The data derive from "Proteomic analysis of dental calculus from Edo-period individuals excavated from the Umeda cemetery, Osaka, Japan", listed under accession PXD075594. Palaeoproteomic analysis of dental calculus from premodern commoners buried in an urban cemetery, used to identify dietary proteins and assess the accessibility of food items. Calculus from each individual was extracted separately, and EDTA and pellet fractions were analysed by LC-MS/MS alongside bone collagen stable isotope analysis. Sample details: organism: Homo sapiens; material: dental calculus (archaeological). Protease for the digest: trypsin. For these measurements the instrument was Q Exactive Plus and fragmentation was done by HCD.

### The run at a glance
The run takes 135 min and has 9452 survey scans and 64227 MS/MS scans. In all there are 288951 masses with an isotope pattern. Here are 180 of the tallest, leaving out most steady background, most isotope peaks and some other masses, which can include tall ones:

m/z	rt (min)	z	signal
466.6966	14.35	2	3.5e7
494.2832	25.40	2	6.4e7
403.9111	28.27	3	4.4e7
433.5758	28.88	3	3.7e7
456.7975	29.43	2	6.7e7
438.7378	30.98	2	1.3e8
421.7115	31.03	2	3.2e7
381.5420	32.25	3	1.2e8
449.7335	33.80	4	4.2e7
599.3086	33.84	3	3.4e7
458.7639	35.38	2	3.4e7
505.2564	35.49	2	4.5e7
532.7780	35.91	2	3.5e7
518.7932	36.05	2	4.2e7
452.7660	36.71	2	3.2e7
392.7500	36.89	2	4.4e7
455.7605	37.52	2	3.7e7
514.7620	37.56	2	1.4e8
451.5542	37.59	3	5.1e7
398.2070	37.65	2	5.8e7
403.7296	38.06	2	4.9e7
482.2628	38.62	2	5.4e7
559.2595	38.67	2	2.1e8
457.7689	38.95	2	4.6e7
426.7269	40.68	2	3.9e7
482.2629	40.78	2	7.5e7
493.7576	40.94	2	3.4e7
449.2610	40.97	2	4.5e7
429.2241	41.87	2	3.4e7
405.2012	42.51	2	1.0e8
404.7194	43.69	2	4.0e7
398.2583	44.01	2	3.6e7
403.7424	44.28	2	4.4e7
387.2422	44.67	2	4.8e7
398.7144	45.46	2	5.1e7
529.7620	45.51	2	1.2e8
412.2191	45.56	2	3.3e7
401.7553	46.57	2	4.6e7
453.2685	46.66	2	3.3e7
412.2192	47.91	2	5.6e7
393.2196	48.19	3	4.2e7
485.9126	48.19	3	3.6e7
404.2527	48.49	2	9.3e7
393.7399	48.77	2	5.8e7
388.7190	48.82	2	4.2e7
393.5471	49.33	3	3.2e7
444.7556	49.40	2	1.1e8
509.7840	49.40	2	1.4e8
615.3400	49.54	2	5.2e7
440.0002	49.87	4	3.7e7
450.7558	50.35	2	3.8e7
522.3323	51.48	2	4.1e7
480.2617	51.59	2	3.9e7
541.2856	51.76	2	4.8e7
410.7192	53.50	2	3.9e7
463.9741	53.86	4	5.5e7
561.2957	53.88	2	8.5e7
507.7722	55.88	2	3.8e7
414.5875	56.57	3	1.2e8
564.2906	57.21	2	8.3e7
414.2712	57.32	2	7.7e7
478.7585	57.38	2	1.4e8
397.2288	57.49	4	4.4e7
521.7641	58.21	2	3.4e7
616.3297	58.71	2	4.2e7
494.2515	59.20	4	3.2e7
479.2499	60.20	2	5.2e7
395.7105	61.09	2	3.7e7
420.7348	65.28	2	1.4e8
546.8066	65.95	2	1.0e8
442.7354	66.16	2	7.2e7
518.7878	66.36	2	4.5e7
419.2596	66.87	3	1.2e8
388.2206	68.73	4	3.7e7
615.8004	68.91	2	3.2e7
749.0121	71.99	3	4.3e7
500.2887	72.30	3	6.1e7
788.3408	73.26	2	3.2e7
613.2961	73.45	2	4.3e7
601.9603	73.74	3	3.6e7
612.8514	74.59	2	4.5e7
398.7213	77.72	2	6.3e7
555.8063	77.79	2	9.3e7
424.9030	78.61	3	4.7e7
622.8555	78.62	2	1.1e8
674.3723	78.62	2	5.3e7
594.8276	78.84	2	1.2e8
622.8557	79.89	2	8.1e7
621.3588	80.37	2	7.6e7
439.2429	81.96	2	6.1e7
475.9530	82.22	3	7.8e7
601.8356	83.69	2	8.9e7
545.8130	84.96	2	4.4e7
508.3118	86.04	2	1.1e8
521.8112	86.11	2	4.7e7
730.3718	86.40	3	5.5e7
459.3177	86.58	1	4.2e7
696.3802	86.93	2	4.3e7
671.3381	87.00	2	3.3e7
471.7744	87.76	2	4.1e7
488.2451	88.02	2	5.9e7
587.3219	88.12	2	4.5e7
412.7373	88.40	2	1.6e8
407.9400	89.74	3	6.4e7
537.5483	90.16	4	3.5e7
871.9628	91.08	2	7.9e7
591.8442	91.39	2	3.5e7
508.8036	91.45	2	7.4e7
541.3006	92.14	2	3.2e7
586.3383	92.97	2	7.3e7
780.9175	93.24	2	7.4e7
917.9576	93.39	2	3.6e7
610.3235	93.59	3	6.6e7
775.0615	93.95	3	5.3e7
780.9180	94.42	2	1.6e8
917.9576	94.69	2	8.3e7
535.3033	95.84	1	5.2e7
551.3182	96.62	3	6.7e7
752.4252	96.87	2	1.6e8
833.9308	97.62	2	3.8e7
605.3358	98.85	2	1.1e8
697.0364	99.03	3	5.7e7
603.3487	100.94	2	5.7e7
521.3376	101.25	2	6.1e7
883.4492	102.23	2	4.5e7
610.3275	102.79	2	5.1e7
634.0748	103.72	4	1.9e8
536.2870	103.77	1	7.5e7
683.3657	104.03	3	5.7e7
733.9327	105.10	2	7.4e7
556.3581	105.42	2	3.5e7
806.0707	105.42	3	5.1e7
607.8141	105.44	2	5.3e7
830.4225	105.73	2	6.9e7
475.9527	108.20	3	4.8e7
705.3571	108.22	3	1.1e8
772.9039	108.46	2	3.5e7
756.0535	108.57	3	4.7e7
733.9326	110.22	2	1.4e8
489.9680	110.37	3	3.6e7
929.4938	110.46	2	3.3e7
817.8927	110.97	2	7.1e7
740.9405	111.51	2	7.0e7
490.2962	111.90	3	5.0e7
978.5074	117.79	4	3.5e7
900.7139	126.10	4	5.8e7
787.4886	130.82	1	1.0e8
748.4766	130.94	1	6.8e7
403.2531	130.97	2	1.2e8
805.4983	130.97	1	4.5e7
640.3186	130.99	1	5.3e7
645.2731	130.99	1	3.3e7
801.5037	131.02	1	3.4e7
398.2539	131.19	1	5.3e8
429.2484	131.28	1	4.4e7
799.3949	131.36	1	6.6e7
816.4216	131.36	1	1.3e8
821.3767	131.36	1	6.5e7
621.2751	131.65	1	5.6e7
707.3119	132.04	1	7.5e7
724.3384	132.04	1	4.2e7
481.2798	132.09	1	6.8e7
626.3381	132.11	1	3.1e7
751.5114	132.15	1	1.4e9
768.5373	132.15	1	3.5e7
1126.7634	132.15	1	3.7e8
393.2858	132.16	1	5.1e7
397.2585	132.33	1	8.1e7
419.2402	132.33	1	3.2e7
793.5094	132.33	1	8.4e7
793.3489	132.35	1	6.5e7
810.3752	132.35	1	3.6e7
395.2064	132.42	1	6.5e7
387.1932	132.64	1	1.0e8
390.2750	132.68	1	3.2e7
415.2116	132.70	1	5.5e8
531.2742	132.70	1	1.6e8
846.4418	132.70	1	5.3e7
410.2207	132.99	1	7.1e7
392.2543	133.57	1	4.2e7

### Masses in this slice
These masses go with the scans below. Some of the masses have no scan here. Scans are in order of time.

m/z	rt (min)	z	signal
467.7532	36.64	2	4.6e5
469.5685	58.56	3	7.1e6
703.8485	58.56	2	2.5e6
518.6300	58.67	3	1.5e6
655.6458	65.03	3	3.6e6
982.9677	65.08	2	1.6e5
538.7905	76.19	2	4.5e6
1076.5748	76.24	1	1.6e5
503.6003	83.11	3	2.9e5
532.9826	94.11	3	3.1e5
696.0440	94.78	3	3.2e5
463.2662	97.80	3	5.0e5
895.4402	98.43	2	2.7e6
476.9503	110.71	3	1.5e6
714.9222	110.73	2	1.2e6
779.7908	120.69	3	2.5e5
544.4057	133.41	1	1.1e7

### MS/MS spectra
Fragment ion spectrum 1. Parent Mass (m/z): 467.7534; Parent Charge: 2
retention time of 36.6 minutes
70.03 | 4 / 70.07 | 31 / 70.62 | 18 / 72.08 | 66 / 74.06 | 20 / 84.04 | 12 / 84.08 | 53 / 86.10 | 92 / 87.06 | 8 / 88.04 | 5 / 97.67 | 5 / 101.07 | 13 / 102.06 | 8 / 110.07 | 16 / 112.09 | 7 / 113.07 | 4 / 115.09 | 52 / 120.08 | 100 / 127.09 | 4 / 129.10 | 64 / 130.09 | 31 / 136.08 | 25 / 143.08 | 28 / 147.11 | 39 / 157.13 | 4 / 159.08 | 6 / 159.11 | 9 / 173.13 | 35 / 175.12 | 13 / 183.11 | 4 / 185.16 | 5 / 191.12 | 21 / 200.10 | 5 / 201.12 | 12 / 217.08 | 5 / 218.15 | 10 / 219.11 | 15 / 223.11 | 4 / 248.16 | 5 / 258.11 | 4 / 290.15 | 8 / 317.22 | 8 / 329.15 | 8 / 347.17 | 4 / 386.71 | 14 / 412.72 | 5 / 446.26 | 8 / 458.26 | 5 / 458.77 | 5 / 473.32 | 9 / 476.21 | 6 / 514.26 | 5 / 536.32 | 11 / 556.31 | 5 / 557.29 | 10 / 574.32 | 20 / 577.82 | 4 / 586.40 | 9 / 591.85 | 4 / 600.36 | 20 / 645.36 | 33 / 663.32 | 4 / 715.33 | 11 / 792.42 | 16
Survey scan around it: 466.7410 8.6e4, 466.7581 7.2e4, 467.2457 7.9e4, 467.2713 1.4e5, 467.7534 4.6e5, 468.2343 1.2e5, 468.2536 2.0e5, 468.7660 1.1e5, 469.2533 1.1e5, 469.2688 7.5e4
Interpreted peaks:
147.11  y1 +K
218.15  y2 +A
317.22  y3 +V
446.26  y4 +E
574.32  y5 +Q
645.36  y6 +A
792.42  y7 +F
143.08  b2 +AA
290.15  b3 +F
129.10  y1-H2O
130.09  y1-NH3
201.12  y2-NH3
556.31  y5-H2O
557.29  y5-NH3
115.09  a2
191.12  int. AF-CO
200.10  int. AQ
219.11  int. AF
258.11  int. QE
329.15  int. AQE
347.17  int. FAQ
476.21  int. FAQE
72.08  imm V
84.04  imm E-H2O
84.08  imm K-NH3
101.07  imm Q
102.06  imm E
120.08  imm F
Best candidate: AAFAQEVAK
Match probability: 0.99
Alternatives: nothing close

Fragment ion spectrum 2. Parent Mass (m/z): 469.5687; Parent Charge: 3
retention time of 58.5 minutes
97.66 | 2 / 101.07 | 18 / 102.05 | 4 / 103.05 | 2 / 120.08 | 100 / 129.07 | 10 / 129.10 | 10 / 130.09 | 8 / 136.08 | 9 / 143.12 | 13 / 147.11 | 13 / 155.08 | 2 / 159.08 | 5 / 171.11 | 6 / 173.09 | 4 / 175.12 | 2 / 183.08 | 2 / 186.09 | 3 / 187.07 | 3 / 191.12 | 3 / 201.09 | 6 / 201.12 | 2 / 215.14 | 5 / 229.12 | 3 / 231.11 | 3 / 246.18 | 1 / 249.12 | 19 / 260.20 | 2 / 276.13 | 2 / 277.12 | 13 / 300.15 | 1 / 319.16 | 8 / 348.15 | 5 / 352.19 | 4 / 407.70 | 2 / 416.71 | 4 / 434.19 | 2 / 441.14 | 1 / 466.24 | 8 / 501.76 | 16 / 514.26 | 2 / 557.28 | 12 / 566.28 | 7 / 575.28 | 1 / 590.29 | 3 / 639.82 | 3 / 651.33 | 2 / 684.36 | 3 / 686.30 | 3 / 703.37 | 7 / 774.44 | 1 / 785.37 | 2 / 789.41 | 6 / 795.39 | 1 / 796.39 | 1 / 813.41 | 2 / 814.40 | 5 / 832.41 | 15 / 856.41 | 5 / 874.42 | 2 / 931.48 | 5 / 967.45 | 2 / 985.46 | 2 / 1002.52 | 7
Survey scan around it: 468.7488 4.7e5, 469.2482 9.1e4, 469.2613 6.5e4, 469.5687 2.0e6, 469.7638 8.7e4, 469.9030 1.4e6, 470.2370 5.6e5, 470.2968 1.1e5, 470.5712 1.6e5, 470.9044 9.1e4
Interpreted peaks:
147.11  y1 +K
319.16  y3 +GD
434.19  y4 +D
590.29  y5 +R
703.37  y6 +L
352.19  y6^2
832.41  y7 +E
416.71  y7^2
931.48  y8 +V
466.24  y8^2
1002.52  y9 +A
501.76  y9^2
566.28  y10^2 +E
639.82  y11^2 +F
129.07  b2 +GA
276.13  b3 +F
575.28  b6 +EAV
129.10  y1-H2O
130.09  y1-NH3
814.40  y7-H2O
407.70  y7-H2O^2
101.07  a2
143.12  int. AV-CO
171.11  int. AV
173.09  int. EA-CO
183.08  int. EA-H2O
201.09  int. EA
201.12  int. VE-CO
229.12  int. VE
249.12  int. FE-CO
277.12  int. FE
300.15  int. EAV
348.15  int. AFE
514.26  int. ELRD
102.05  imm E
120.08  imm F
Best candidate: GAFEAVELRDGDK
Match probability: 0.99
Alternatives: nothing close

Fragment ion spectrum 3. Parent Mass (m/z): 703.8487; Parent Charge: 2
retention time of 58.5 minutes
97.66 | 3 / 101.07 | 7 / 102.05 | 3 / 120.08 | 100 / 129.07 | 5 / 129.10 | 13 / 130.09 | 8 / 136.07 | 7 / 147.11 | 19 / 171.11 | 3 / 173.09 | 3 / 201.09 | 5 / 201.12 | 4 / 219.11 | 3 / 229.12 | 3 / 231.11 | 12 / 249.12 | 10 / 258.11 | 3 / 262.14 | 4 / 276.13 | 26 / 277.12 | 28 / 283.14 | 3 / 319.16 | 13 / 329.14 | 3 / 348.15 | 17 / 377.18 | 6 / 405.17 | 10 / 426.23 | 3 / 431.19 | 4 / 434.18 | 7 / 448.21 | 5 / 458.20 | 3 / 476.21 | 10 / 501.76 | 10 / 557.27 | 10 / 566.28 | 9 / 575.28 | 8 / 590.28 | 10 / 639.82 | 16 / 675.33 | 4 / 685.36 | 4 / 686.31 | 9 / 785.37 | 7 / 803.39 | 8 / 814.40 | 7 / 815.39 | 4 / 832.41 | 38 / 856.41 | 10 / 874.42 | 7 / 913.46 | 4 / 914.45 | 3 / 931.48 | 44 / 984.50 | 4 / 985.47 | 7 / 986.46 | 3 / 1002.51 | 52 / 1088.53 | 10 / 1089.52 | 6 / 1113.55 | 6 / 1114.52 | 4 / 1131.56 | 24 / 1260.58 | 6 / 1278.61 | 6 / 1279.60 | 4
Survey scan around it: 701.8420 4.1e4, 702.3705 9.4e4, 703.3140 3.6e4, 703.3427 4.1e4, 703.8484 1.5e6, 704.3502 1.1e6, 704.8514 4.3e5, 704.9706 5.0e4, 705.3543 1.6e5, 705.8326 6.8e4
Same neutral mass as scan 2, in a different charge state and at about the same time. Shared peaks include scan 2's y4, y5, y7, y8, y9, y9^2, y10^2 and y11^2.
Interpreted peaks:
147.11  y1 +K
262.14  y2 +D
319.16  y3 +G
434.18  y4 +D
590.28  y5 +R
832.41  y7 +EL
931.48  y8 +V
1002.51  y9 +A
501.76  y9^2
1131.56  y10 +E
566.28  y10^2
639.82  y11^2 +F
675.33  y12^2 +A
129.07  b2 +GA
276.13  b3 +F
405.17  b4 +E
476.21  b5 +A
575.28  b6 +V
1088.53  b10
1260.58  b12 +GD
129.10  y1-H2O
130.09  y1-NH3
685.36  y6-H2O
814.40  y7-H2O
815.39  y7-NH3
913.46  y8-H2O
914.45  y8-NH3
984.50  y9-H2O
1113.55  y10-H2O
1114.52  y10-NH3
458.20  b5-H2O
557.27  b6-H2O
686.31  b7-H2O
101.07  a2
377.18  a4
448.21  a5
171.11  int. AV
173.09  int. EA-CO
201.09  int. EA
201.12  int. VE-CO
219.11  int. AF
229.12  int. VE
249.12  int. FE-CO
277.12  int. FE
348.15  int. AFE
102.05  imm E
120.08  imm F
Best candidate: GAFEAVELRDGDK
Match probability: 0.99
Alternatives: nothing close

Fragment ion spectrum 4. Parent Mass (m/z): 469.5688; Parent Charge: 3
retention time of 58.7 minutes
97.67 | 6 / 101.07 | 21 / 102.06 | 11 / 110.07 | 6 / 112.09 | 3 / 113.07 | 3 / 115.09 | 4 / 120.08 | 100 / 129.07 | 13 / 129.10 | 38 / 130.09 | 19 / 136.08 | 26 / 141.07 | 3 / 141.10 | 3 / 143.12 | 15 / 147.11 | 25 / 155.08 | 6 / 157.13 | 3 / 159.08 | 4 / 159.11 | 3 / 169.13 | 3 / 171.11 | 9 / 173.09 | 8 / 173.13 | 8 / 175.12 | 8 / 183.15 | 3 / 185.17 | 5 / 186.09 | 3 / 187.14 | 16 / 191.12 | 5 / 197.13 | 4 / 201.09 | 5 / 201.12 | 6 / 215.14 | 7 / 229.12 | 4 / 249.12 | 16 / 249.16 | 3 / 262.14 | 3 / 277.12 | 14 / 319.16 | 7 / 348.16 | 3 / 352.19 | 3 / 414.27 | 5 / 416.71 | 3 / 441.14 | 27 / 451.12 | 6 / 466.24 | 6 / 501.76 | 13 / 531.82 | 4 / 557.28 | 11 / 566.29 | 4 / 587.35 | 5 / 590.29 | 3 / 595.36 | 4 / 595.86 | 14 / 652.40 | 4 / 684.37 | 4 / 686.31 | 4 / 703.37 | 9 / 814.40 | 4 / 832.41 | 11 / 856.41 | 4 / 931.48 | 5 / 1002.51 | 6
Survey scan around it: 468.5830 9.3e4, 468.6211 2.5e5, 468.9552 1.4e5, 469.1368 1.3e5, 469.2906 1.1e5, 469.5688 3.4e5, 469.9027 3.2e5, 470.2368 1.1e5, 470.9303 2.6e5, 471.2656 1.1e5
The same precursor as scan 2 and at about the same time. Recurring here: that scan's y6^2, y7, y7^2, y8, y8^2, y9, y9^2 and y10^2.
Interpreted peaks:
147.11  y1 +K
262.14  y2 +D
319.16  y3 +G
590.29  y5 +RD
703.37  y6 +L
352.19  y6^2
832.41  y7 +E
416.71  y7^2
931.48  y8 +V
466.24  y8^2
1002.51  y9 +A
501.76  y9^2
566.29  y10^2 +E
129.07  b2 +GA
129.10  y1-H2O
130.09  y1-NH3
814.40  y7-H2O
557.28  b6-H2O
686.31  b7-H2O
101.07  a2
143.12  int. AV-CO
171.11  int. AV
173.09  int. EA-CO
201.09  int. EA
201.12  int. VE-CO
229.12  int. VE
249.12  int. FE-CO
277.12  int. FE
348.16  int. AFE
102.06  imm E
112.09  imm R-NH3
120.08  imm F
Best candidate: GAFEAVELRDGDK
Match probability: 0.99
Alternatives: nothing close

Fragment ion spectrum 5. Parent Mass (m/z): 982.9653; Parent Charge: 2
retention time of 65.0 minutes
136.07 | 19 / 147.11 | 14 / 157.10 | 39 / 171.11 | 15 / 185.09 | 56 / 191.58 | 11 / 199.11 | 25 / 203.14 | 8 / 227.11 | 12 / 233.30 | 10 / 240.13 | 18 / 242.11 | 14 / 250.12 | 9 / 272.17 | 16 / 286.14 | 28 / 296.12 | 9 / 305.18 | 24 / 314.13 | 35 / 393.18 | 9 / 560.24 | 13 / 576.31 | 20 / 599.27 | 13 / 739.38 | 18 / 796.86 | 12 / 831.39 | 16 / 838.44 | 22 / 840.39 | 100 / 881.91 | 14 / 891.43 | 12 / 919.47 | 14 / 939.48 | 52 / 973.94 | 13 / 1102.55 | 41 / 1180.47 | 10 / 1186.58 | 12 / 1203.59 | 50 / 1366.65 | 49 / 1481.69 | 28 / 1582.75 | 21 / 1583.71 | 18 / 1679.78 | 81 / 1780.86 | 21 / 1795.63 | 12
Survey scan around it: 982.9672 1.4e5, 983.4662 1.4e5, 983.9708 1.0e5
Interpreted peaks:
147.11  y1 +K
305.18  y3 +GT
576.31  y5 +RD
739.38  y6 +Y
838.44  y7 +V
939.48  y8 +T
1102.55  y9 +Y
1203.59  y10 +T
1366.65  y11 +Y
1481.69  y12 +D
1582.75  y13 +T
1679.78  y14 +P
840.39  y14^2
185.09  b2 +SP
286.14  b3 +T
599.27  b6 +PTD
1186.58  y10-NH3
831.39  y14-H2O^2
881.91  y15-H2O^2
157.10  a2
171.11  int. PT-CO
199.11  int. PT
296.12  int. PTD-H2O
314.13  int. PTD
136.07  imm Y
Best candidate: SPTPTDYTYTVYRDGTK
Match probability: 0.99
Alternatives: nothing close

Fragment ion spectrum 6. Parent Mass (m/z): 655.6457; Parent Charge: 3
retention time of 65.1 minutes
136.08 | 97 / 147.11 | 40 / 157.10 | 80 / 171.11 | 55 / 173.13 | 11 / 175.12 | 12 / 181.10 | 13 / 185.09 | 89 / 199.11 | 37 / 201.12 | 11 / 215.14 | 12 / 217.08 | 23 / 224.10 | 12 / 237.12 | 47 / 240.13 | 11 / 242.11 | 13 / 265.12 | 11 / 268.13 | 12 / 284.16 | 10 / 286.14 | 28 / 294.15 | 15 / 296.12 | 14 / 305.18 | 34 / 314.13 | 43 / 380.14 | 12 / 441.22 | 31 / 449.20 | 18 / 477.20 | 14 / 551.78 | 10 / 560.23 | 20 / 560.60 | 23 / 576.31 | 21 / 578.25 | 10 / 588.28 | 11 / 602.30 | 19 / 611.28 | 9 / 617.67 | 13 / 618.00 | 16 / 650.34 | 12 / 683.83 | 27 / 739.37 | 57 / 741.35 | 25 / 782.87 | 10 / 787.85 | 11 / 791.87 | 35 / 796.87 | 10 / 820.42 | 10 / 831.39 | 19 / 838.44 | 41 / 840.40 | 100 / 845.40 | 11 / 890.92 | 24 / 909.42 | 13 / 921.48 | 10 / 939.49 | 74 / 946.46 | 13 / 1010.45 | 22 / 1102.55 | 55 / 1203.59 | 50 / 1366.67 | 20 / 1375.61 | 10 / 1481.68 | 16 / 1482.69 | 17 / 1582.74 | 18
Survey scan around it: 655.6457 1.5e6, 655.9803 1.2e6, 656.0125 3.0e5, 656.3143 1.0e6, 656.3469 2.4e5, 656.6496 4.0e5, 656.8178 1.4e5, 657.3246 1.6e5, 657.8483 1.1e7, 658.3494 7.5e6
Same neutral mass as scan 5, in a different charge state and at about the same time. Recurring here: scan 5's y7, y8, y9, y10, y11, y12, y13 and y14^2.
Interpreted peaks:
147.11  y1 +K
305.18  y3 +GT
576.31  y5 +RD
739.37  y6 +Y
838.44  y7 +V
939.49  y8 +T
1102.55  y9 +Y
551.78  y9^2
1203.59  y10 +T
602.30  y10^2
1366.67  y11 +Y
683.83  y11^2
1481.68  y12 +D
741.35  y12^2
1582.74  y13 +T
791.87  y13^2
840.40  y14^2 +P
560.60  y14^3
890.92  y15^2 +T
185.09  b2 +SP
286.14  b3 +T
921.48  y8-H2O
782.87  y13-H2O^2
831.39  y14-H2O^2
268.13  b3-H2O
157.10  a2
171.11  int. PT-CO
173.13  int. TV-CO
181.10  int. PT-H2O
199.11  int. PT
201.12  int. TV
217.08  int. TD
237.12  int. YT-CO
265.12  int. YT
296.12  int. PTD-H2O
314.13  int. PTD
380.14  int. TDY
477.20  int. PTDY
578.25  int. PTDYT
136.08  imm Y
1482.69  y12 13C
Best candidate: SPTPTDYTYTVYRDGTK
Match probability: 0.99
Alternatives: nothing close

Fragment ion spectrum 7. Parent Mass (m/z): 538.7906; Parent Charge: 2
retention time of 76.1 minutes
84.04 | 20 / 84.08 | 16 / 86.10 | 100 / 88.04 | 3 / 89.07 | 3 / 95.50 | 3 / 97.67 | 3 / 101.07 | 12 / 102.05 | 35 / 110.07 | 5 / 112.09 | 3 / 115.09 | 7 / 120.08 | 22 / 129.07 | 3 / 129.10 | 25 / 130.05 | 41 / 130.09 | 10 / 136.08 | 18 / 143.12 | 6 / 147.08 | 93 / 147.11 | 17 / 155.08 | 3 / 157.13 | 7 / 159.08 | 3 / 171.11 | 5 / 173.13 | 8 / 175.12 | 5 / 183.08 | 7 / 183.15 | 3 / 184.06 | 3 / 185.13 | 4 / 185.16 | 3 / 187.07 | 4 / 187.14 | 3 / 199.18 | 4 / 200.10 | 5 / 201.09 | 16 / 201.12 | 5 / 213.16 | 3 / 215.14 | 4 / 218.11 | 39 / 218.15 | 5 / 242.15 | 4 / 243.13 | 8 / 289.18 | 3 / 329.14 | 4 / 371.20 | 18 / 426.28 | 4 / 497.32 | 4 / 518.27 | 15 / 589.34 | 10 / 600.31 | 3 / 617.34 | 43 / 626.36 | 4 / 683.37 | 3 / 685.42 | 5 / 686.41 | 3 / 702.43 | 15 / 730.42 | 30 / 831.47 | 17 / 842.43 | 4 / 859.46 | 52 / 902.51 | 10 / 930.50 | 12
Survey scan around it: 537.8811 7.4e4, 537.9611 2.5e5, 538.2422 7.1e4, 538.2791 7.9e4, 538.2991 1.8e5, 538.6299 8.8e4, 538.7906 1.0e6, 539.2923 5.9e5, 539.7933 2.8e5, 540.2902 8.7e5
Interpreted peaks:
147.08  y1 +Q
218.11  y2 +A
371.20  b3 +RVD
518.27  b4 +F
617.34  b5 +V
730.42  b6 +I
859.46  b7 +E
930.50  b8 +A
129.07  y1-H2O
130.05  y1-NH3
200.10  y2-H2O
201.09  y2-NH3
329.14  y3-H2O
600.31  b5-NH3
842.43  b7-NH3
589.34  a5
702.43  a6
831.47  a7
902.51  a8
185.16  int. VI-CO
213.16  int. VI
215.14  int. IE-CO
243.13  int. IE
84.04  imm E-H2O
86.10  imm L/I
88.04  imm D
101.07  imm Q
102.05  imm E
112.09  imm R-NH3
120.08  imm F
Best candidate: RVDFVIEAQ
Match probability: 0.99
Alternatives: nothing close

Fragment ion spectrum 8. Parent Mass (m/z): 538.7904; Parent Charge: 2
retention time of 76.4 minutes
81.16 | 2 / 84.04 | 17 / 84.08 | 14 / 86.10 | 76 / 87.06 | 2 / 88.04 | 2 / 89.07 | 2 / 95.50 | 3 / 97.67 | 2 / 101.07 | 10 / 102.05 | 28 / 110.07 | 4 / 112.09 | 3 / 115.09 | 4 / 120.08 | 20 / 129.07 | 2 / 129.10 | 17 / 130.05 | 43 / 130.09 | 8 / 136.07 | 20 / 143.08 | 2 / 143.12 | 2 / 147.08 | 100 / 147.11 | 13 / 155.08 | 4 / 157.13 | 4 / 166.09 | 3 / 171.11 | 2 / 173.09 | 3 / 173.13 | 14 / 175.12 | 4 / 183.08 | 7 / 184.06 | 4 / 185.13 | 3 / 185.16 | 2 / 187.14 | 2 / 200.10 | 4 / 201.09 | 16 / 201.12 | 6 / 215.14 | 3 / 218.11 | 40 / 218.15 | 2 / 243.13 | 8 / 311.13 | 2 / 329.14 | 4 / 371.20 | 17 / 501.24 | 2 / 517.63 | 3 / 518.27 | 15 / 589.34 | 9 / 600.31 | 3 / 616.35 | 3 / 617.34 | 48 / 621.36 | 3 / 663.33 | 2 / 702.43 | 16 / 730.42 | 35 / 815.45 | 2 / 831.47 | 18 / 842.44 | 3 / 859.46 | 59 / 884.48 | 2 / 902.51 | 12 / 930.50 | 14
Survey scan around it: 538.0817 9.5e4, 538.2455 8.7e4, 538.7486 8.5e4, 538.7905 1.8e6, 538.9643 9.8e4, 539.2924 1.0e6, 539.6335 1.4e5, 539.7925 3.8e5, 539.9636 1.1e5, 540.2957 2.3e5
Same precursor as scan 7 and at about the same time. Recurring here: that scan's b3, b4, b5, b6, b7, b8, y1 and y2.
Interpreted peaks:
147.08  y1 +Q
218.11  y2 +A
371.20  b3 +RVD
518.27  b4 +F
617.34  b5 +V
730.42  b6 +I
859.46  b7 +E
930.50  b8 +A
129.07  y1-H2O
130.05  y1-NH3
200.10  y2-H2O
201.09  y2-NH3
329.14  y3-H2O
501.24  b4-NH3
600.31  b5-NH3
842.44  b7-NH3
589.34  a5
702.43  a6
831.47  a7
902.51  a8
215.14  int. IE-CO
243.13  int. IE
84.04  imm E-H2O
86.10  imm L/I
88.04  imm D
101.07  imm Q
102.05  imm E
112.09  imm R-NH3
120.08  imm F
Best candidate: RVDFVIEAQ
Match probability: 0.99
Alternatives: nothing close

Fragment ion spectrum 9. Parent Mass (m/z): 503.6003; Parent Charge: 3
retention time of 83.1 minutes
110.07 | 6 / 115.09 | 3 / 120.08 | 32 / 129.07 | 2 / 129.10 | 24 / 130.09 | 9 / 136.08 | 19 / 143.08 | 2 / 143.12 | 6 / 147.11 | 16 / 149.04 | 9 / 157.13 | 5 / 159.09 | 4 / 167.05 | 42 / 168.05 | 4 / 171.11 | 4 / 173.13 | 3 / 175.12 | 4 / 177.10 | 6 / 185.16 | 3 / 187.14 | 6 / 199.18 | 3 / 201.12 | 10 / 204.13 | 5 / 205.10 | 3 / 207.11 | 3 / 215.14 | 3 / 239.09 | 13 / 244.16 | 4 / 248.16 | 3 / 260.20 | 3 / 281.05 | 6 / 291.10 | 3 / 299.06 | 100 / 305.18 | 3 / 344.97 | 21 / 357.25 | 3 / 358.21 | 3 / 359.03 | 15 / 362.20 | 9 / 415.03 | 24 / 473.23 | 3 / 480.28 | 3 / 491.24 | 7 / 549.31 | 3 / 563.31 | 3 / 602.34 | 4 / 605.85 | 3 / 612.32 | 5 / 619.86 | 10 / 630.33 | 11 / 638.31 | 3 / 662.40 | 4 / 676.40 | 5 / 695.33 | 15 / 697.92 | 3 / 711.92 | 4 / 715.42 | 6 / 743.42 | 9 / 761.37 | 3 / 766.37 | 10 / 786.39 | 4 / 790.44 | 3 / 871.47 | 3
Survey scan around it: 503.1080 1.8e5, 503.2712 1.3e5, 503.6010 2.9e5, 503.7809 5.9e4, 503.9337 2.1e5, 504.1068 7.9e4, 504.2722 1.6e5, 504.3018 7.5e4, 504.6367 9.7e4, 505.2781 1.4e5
Interpreted peaks:
147.11  y1 +K
248.16  y2 +T
305.18  y3 +G
362.20  y4 +G
491.24  y5 +E
638.31  y6 +F
695.33  y7 +G
766.37  y8 +A
630.33  b5
743.42  b6 +L
871.47  b8 +AG
129.10  y1-H2O
130.09  y1-NH3
473.23  y5-H2O
612.32  b5-H2O
602.34  a5
715.42  a6
120.08  imm F
159.09  imm W
Best candidate: WRVSTLAGFEGGTK
Match probability: 0.99
Alternatives: nothing close

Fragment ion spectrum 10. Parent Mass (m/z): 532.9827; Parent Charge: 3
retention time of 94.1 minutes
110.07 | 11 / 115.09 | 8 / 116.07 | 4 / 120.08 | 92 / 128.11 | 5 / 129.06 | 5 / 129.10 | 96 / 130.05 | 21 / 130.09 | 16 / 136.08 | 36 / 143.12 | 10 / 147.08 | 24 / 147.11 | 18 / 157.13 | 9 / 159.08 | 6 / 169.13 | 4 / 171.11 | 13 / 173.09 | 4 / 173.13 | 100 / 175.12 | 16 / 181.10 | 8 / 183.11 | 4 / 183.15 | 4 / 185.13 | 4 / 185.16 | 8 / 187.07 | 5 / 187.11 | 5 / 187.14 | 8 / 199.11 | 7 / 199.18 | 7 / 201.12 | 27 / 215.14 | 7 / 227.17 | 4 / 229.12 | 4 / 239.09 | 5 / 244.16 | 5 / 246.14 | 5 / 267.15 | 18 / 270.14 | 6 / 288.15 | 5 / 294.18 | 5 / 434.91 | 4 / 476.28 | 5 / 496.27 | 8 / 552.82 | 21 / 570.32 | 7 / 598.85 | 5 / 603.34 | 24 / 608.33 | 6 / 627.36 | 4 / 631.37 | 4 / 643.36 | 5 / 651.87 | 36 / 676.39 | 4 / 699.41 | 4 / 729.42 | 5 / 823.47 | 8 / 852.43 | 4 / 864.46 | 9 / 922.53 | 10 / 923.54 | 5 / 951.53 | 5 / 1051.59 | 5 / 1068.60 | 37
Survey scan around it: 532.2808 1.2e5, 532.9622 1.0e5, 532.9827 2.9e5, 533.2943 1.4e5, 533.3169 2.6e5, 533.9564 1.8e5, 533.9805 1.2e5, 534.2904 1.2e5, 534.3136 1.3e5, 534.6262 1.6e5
Interpreted peaks:
147.08  y1 +Q
246.14  y2 +V
729.42  y6
1068.60  y9 +PLE
598.85  y10^2 +K
201.12  b2 +SI
288.15  b3 +S
570.32  b10^2
676.39  b12^2 +IV
129.06  y1-H2O
130.05  y1-NH3
229.12  y2-NH3
183.11  b2-H2O
270.14  b3-H2O
173.13  a2
Best candidate: SISIKPLEDRIVVQ
Match probability: 0.99
Alternatives: nothing close

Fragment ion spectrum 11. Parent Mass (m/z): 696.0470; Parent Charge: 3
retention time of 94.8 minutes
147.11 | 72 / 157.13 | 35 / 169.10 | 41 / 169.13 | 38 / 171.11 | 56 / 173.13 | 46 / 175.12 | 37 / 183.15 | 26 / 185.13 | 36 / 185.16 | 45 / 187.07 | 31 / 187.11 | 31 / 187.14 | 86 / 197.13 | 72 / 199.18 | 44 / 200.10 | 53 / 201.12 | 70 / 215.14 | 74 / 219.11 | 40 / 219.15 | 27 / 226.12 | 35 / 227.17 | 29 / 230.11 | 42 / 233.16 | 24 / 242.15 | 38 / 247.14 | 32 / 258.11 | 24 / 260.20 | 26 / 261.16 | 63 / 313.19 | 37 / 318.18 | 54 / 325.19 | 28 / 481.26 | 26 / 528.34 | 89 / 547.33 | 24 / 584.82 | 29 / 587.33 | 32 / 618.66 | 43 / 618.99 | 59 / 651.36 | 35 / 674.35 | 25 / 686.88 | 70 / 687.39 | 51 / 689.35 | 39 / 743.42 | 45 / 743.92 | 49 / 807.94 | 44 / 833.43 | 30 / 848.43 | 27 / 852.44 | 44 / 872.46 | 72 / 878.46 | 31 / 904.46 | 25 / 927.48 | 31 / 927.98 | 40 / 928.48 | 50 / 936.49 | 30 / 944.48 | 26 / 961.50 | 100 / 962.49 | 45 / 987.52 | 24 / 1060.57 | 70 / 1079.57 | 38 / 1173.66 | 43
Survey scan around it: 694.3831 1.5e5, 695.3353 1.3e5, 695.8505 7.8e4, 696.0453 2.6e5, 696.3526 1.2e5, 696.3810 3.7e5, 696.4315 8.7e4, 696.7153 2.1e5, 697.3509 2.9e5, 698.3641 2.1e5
Interpreted peaks:
147.11  y1 +K
261.16  y2 +N
961.50  y9
481.26  y9^2
1060.57  y10 +V
1173.66  y11 +L
587.33  y11^2
651.36  y12^2 +Q
686.88  y13^2 +A
743.42  y14^2 +L
807.94  y15^2 +E
872.46  y16^2 +E
936.49  y17^2 +Q
215.14  b2 +LT
944.48  y9-NH3
927.48  y17-H2O^2
927.98  y17-NH3^2
197.13  b2-H2O
325.19  b3-H2O
187.14  a2
313.19  int. LAQ
928.48  y17-NH3^2 13C
Best candidate: LTQEELAQLVGASRETVNK
Match probability: 0.90
Alternatives: nothing close

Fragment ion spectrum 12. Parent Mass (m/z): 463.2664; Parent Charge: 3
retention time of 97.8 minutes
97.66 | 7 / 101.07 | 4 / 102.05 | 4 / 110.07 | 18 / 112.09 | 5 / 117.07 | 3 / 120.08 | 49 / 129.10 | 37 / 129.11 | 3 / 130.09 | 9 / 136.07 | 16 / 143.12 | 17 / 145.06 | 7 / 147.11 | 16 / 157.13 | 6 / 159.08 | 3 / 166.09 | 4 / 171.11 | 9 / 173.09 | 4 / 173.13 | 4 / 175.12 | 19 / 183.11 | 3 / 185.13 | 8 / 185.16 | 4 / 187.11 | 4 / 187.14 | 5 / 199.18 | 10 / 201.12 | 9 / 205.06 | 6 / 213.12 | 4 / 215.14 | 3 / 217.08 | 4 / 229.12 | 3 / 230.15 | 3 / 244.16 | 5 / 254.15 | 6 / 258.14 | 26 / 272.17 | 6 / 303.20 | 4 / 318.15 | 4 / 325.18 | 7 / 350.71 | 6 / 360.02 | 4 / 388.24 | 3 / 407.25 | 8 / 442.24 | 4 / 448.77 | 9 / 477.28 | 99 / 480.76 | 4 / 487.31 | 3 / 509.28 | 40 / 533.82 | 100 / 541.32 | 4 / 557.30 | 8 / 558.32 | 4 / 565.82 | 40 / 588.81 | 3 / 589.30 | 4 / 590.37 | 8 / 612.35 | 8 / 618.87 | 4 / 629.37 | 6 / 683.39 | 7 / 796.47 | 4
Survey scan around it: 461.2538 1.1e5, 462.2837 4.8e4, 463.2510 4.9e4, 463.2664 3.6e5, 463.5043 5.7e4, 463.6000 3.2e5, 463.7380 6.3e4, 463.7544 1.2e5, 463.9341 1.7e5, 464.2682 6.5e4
Interpreted peaks:
175.12  y1 +R
388.24  y3 +GR
629.37  y6 +AAV
350.71  y7^2 +A
407.25  y8^2 +L
509.28  y10^2 +GM(+15.99)
565.82  y11^2 +I
145.06  b2 +SG
258.14  b3 +I
541.32  y5-NH3
612.35  y6-NH3
683.39  y7-NH3
796.47  y8-NH3
477.28  y10-CH4SO^2
533.82  y11-CH4SO^2
557.30  y11-NH3^2
117.07  a2
230.15  a3
318.15  int. IGM(+15.99)
112.09  imm R-NH3
Best candidate: SGIIGM(+15.99)LAAAVGRR
Match probability: 0.99
Alternatives: nothing close

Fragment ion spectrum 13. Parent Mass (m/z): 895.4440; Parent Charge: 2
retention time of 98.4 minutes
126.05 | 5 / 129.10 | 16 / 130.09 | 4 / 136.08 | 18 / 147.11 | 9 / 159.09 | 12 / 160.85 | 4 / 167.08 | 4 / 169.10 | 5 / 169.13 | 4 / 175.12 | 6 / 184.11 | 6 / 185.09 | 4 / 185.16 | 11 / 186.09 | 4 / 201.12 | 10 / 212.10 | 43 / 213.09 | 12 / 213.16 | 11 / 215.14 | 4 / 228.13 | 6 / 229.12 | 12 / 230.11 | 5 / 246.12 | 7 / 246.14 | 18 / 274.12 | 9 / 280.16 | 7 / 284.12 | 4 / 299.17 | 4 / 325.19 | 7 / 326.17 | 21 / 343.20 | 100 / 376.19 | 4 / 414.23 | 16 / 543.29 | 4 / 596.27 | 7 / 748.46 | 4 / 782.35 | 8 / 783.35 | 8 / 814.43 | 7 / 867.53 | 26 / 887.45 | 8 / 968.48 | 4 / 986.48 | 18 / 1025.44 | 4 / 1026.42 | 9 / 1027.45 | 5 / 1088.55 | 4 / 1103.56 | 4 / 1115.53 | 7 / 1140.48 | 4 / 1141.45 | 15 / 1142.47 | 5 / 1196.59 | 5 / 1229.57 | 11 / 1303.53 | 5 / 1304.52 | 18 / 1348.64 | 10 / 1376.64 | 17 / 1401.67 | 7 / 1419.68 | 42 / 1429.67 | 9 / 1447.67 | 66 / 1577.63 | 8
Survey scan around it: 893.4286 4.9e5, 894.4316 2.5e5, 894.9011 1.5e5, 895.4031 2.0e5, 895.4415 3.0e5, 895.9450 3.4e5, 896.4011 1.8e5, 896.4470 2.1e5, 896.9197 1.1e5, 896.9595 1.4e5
Interpreted peaks:
246.14  y2 +NL
343.20  y3 +P
414.23  y4 +A
543.29  b5
814.43  b8 +TGL
986.48  b10 +GD
1115.53  b11 +E
1229.57  b13 +GG
1376.64  b14 +F
1447.67  b15 +A
228.13  y2-H2O
229.12  y2-NH3
325.19  y3-H2O
326.17  y3-NH3
968.48  b10-H2O
1429.67  b15-H2O
1348.64  a14
1419.68  a15
169.10  int. AP
184.11  int. PN-CO
201.12  int. LS
212.10  int. PN
Best candidate: ERGLSTGLGDEGGFAPNL
Match probability: 0.90
Alternatives: nothing close

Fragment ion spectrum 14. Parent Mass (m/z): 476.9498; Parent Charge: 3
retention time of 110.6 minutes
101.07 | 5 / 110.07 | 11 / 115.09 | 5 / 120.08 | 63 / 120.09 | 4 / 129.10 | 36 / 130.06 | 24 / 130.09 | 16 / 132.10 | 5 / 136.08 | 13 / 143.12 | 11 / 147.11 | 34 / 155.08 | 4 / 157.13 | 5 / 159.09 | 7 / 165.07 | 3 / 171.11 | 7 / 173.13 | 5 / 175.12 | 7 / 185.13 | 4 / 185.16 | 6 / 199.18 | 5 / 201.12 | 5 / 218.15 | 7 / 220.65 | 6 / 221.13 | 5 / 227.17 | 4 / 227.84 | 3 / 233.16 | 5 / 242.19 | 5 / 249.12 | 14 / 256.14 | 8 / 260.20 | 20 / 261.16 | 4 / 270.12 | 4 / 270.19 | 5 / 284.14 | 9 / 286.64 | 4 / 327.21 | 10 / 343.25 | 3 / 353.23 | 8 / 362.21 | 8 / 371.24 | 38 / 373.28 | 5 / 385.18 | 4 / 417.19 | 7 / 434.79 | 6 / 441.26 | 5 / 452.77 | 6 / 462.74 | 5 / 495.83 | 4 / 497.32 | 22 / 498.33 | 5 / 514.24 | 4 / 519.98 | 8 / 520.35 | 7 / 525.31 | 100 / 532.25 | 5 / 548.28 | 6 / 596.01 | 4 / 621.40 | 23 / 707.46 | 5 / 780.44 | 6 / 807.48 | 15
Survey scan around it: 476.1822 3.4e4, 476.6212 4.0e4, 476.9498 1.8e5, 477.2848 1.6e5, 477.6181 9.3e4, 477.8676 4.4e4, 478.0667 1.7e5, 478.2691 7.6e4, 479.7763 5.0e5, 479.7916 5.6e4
Interpreted peaks:
147.11  y1 +K
260.20  y2 +L
373.28  y3 +I
520.35  y4 +F
621.40  y5 +T
807.48  y6 +W
452.77  y7^2 +P
270.19  b2 +RL
371.24  b3 +T
525.31  b5 +PG
129.10  y1-H2O
130.09  y1-NH3
242.19  y2-H2O
353.23  b3-H2O
343.25  a3
497.32  a5
155.08  int. PG
199.18  int. IL-CO
221.13  int. TF-CO
227.17  int. IL
233.16  int. FI-CO
249.12  int. TF
256.14  int. PW-CO
261.16  int. FI
284.14  int. PW
362.21  int. TFI
385.18  int. PWT
532.25  int. PWTF
548.28  int. WTFI
120.08  imm F
159.09  imm W
Best candidate: RLTPGPWTFILK
Match probability: 0.99
Alternatives: nothing close

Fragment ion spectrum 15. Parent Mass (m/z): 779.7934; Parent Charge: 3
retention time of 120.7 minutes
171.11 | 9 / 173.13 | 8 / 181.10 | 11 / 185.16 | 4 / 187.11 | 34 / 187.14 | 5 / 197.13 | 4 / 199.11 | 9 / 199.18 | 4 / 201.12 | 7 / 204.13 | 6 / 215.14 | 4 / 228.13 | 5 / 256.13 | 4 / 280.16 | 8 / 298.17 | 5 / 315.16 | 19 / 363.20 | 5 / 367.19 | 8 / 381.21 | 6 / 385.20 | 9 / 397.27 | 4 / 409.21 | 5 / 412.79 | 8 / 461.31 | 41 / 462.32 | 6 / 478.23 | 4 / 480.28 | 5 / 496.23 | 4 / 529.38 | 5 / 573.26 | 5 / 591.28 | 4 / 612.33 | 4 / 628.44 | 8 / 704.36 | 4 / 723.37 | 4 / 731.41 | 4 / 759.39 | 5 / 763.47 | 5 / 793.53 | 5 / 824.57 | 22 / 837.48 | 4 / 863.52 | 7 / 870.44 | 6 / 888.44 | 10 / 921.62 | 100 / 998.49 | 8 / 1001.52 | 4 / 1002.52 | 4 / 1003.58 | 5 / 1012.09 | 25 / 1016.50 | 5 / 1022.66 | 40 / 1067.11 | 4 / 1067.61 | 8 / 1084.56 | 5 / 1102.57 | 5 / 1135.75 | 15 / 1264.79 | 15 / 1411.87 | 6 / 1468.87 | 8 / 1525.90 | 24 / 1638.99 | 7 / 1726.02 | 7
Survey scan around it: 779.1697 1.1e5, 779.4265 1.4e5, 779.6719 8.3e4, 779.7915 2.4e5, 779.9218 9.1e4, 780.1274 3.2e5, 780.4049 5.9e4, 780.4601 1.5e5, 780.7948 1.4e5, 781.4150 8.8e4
Interpreted peaks:
529.38  y4
628.44  y5 +V
824.57  y7 +PV
412.79  y7^2
921.62  y8 +P
461.31  y8^2
1022.66  y9 +T
1135.75  y10 +I
1264.79  y11 +E
1411.87  y12 +F
1468.87  y13 +G
1525.90  y14 +G
1638.99  y15 +L
1726.02  y16 +S
863.52  y16^2
1012.09  y19^2 +PTV
187.11  b2 +SV
315.16  b3 +Q
612.33  b6 +PTV
1003.58  y19-NH3^2
1067.11  y20-H2O^2
1067.61  y20-NH3^2
496.23  b5-NH3
171.11  int. LG
173.13  int. TV-CO
181.10  int. PT-H2O
187.14  int. IT-CO
197.13  int. PV
199.11  int. PT
201.12  int. TV
215.14  int. IT
228.13  int. VQ
280.16  int. PTV-H2O
298.17  int. PTV
385.20  int. PTVS
Best candidate: SVQPTVSLGGFEITPPVVLRLK
Match probability: 0.99
Alternatives: nothing close

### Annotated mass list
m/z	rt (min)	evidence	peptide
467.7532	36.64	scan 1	AAFAQEVAK
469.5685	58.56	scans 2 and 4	GAFEAVELRDGDK
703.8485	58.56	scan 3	GAFEAVELRDGDK
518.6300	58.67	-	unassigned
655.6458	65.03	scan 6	SPTPTDYTYTVYRDGTK
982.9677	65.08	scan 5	SPTPTDYTYTVYRDGTK
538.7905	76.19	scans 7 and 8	RVDFVIEAQ
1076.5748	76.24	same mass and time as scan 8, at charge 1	RVDFVIEAQ
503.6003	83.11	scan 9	WRVSTLAGFEGGTK
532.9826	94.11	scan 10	SISIKPLEDRIVVQ
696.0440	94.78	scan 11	LTQEELAQLVGASRETVNK
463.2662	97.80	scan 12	SGIIGM(+15.99)LAAAVGRR
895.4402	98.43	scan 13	ERGLSTGLGDEGGFAPNL
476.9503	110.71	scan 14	RLTPGPWTFILK
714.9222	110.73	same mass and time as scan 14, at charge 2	RLTPGPWTFILK
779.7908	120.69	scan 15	SVQPTVSLGGFEITPPVVLRLK
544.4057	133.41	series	probably a PEG-type polymer or detergent, one of a series 44.026 Da apart in neutral mass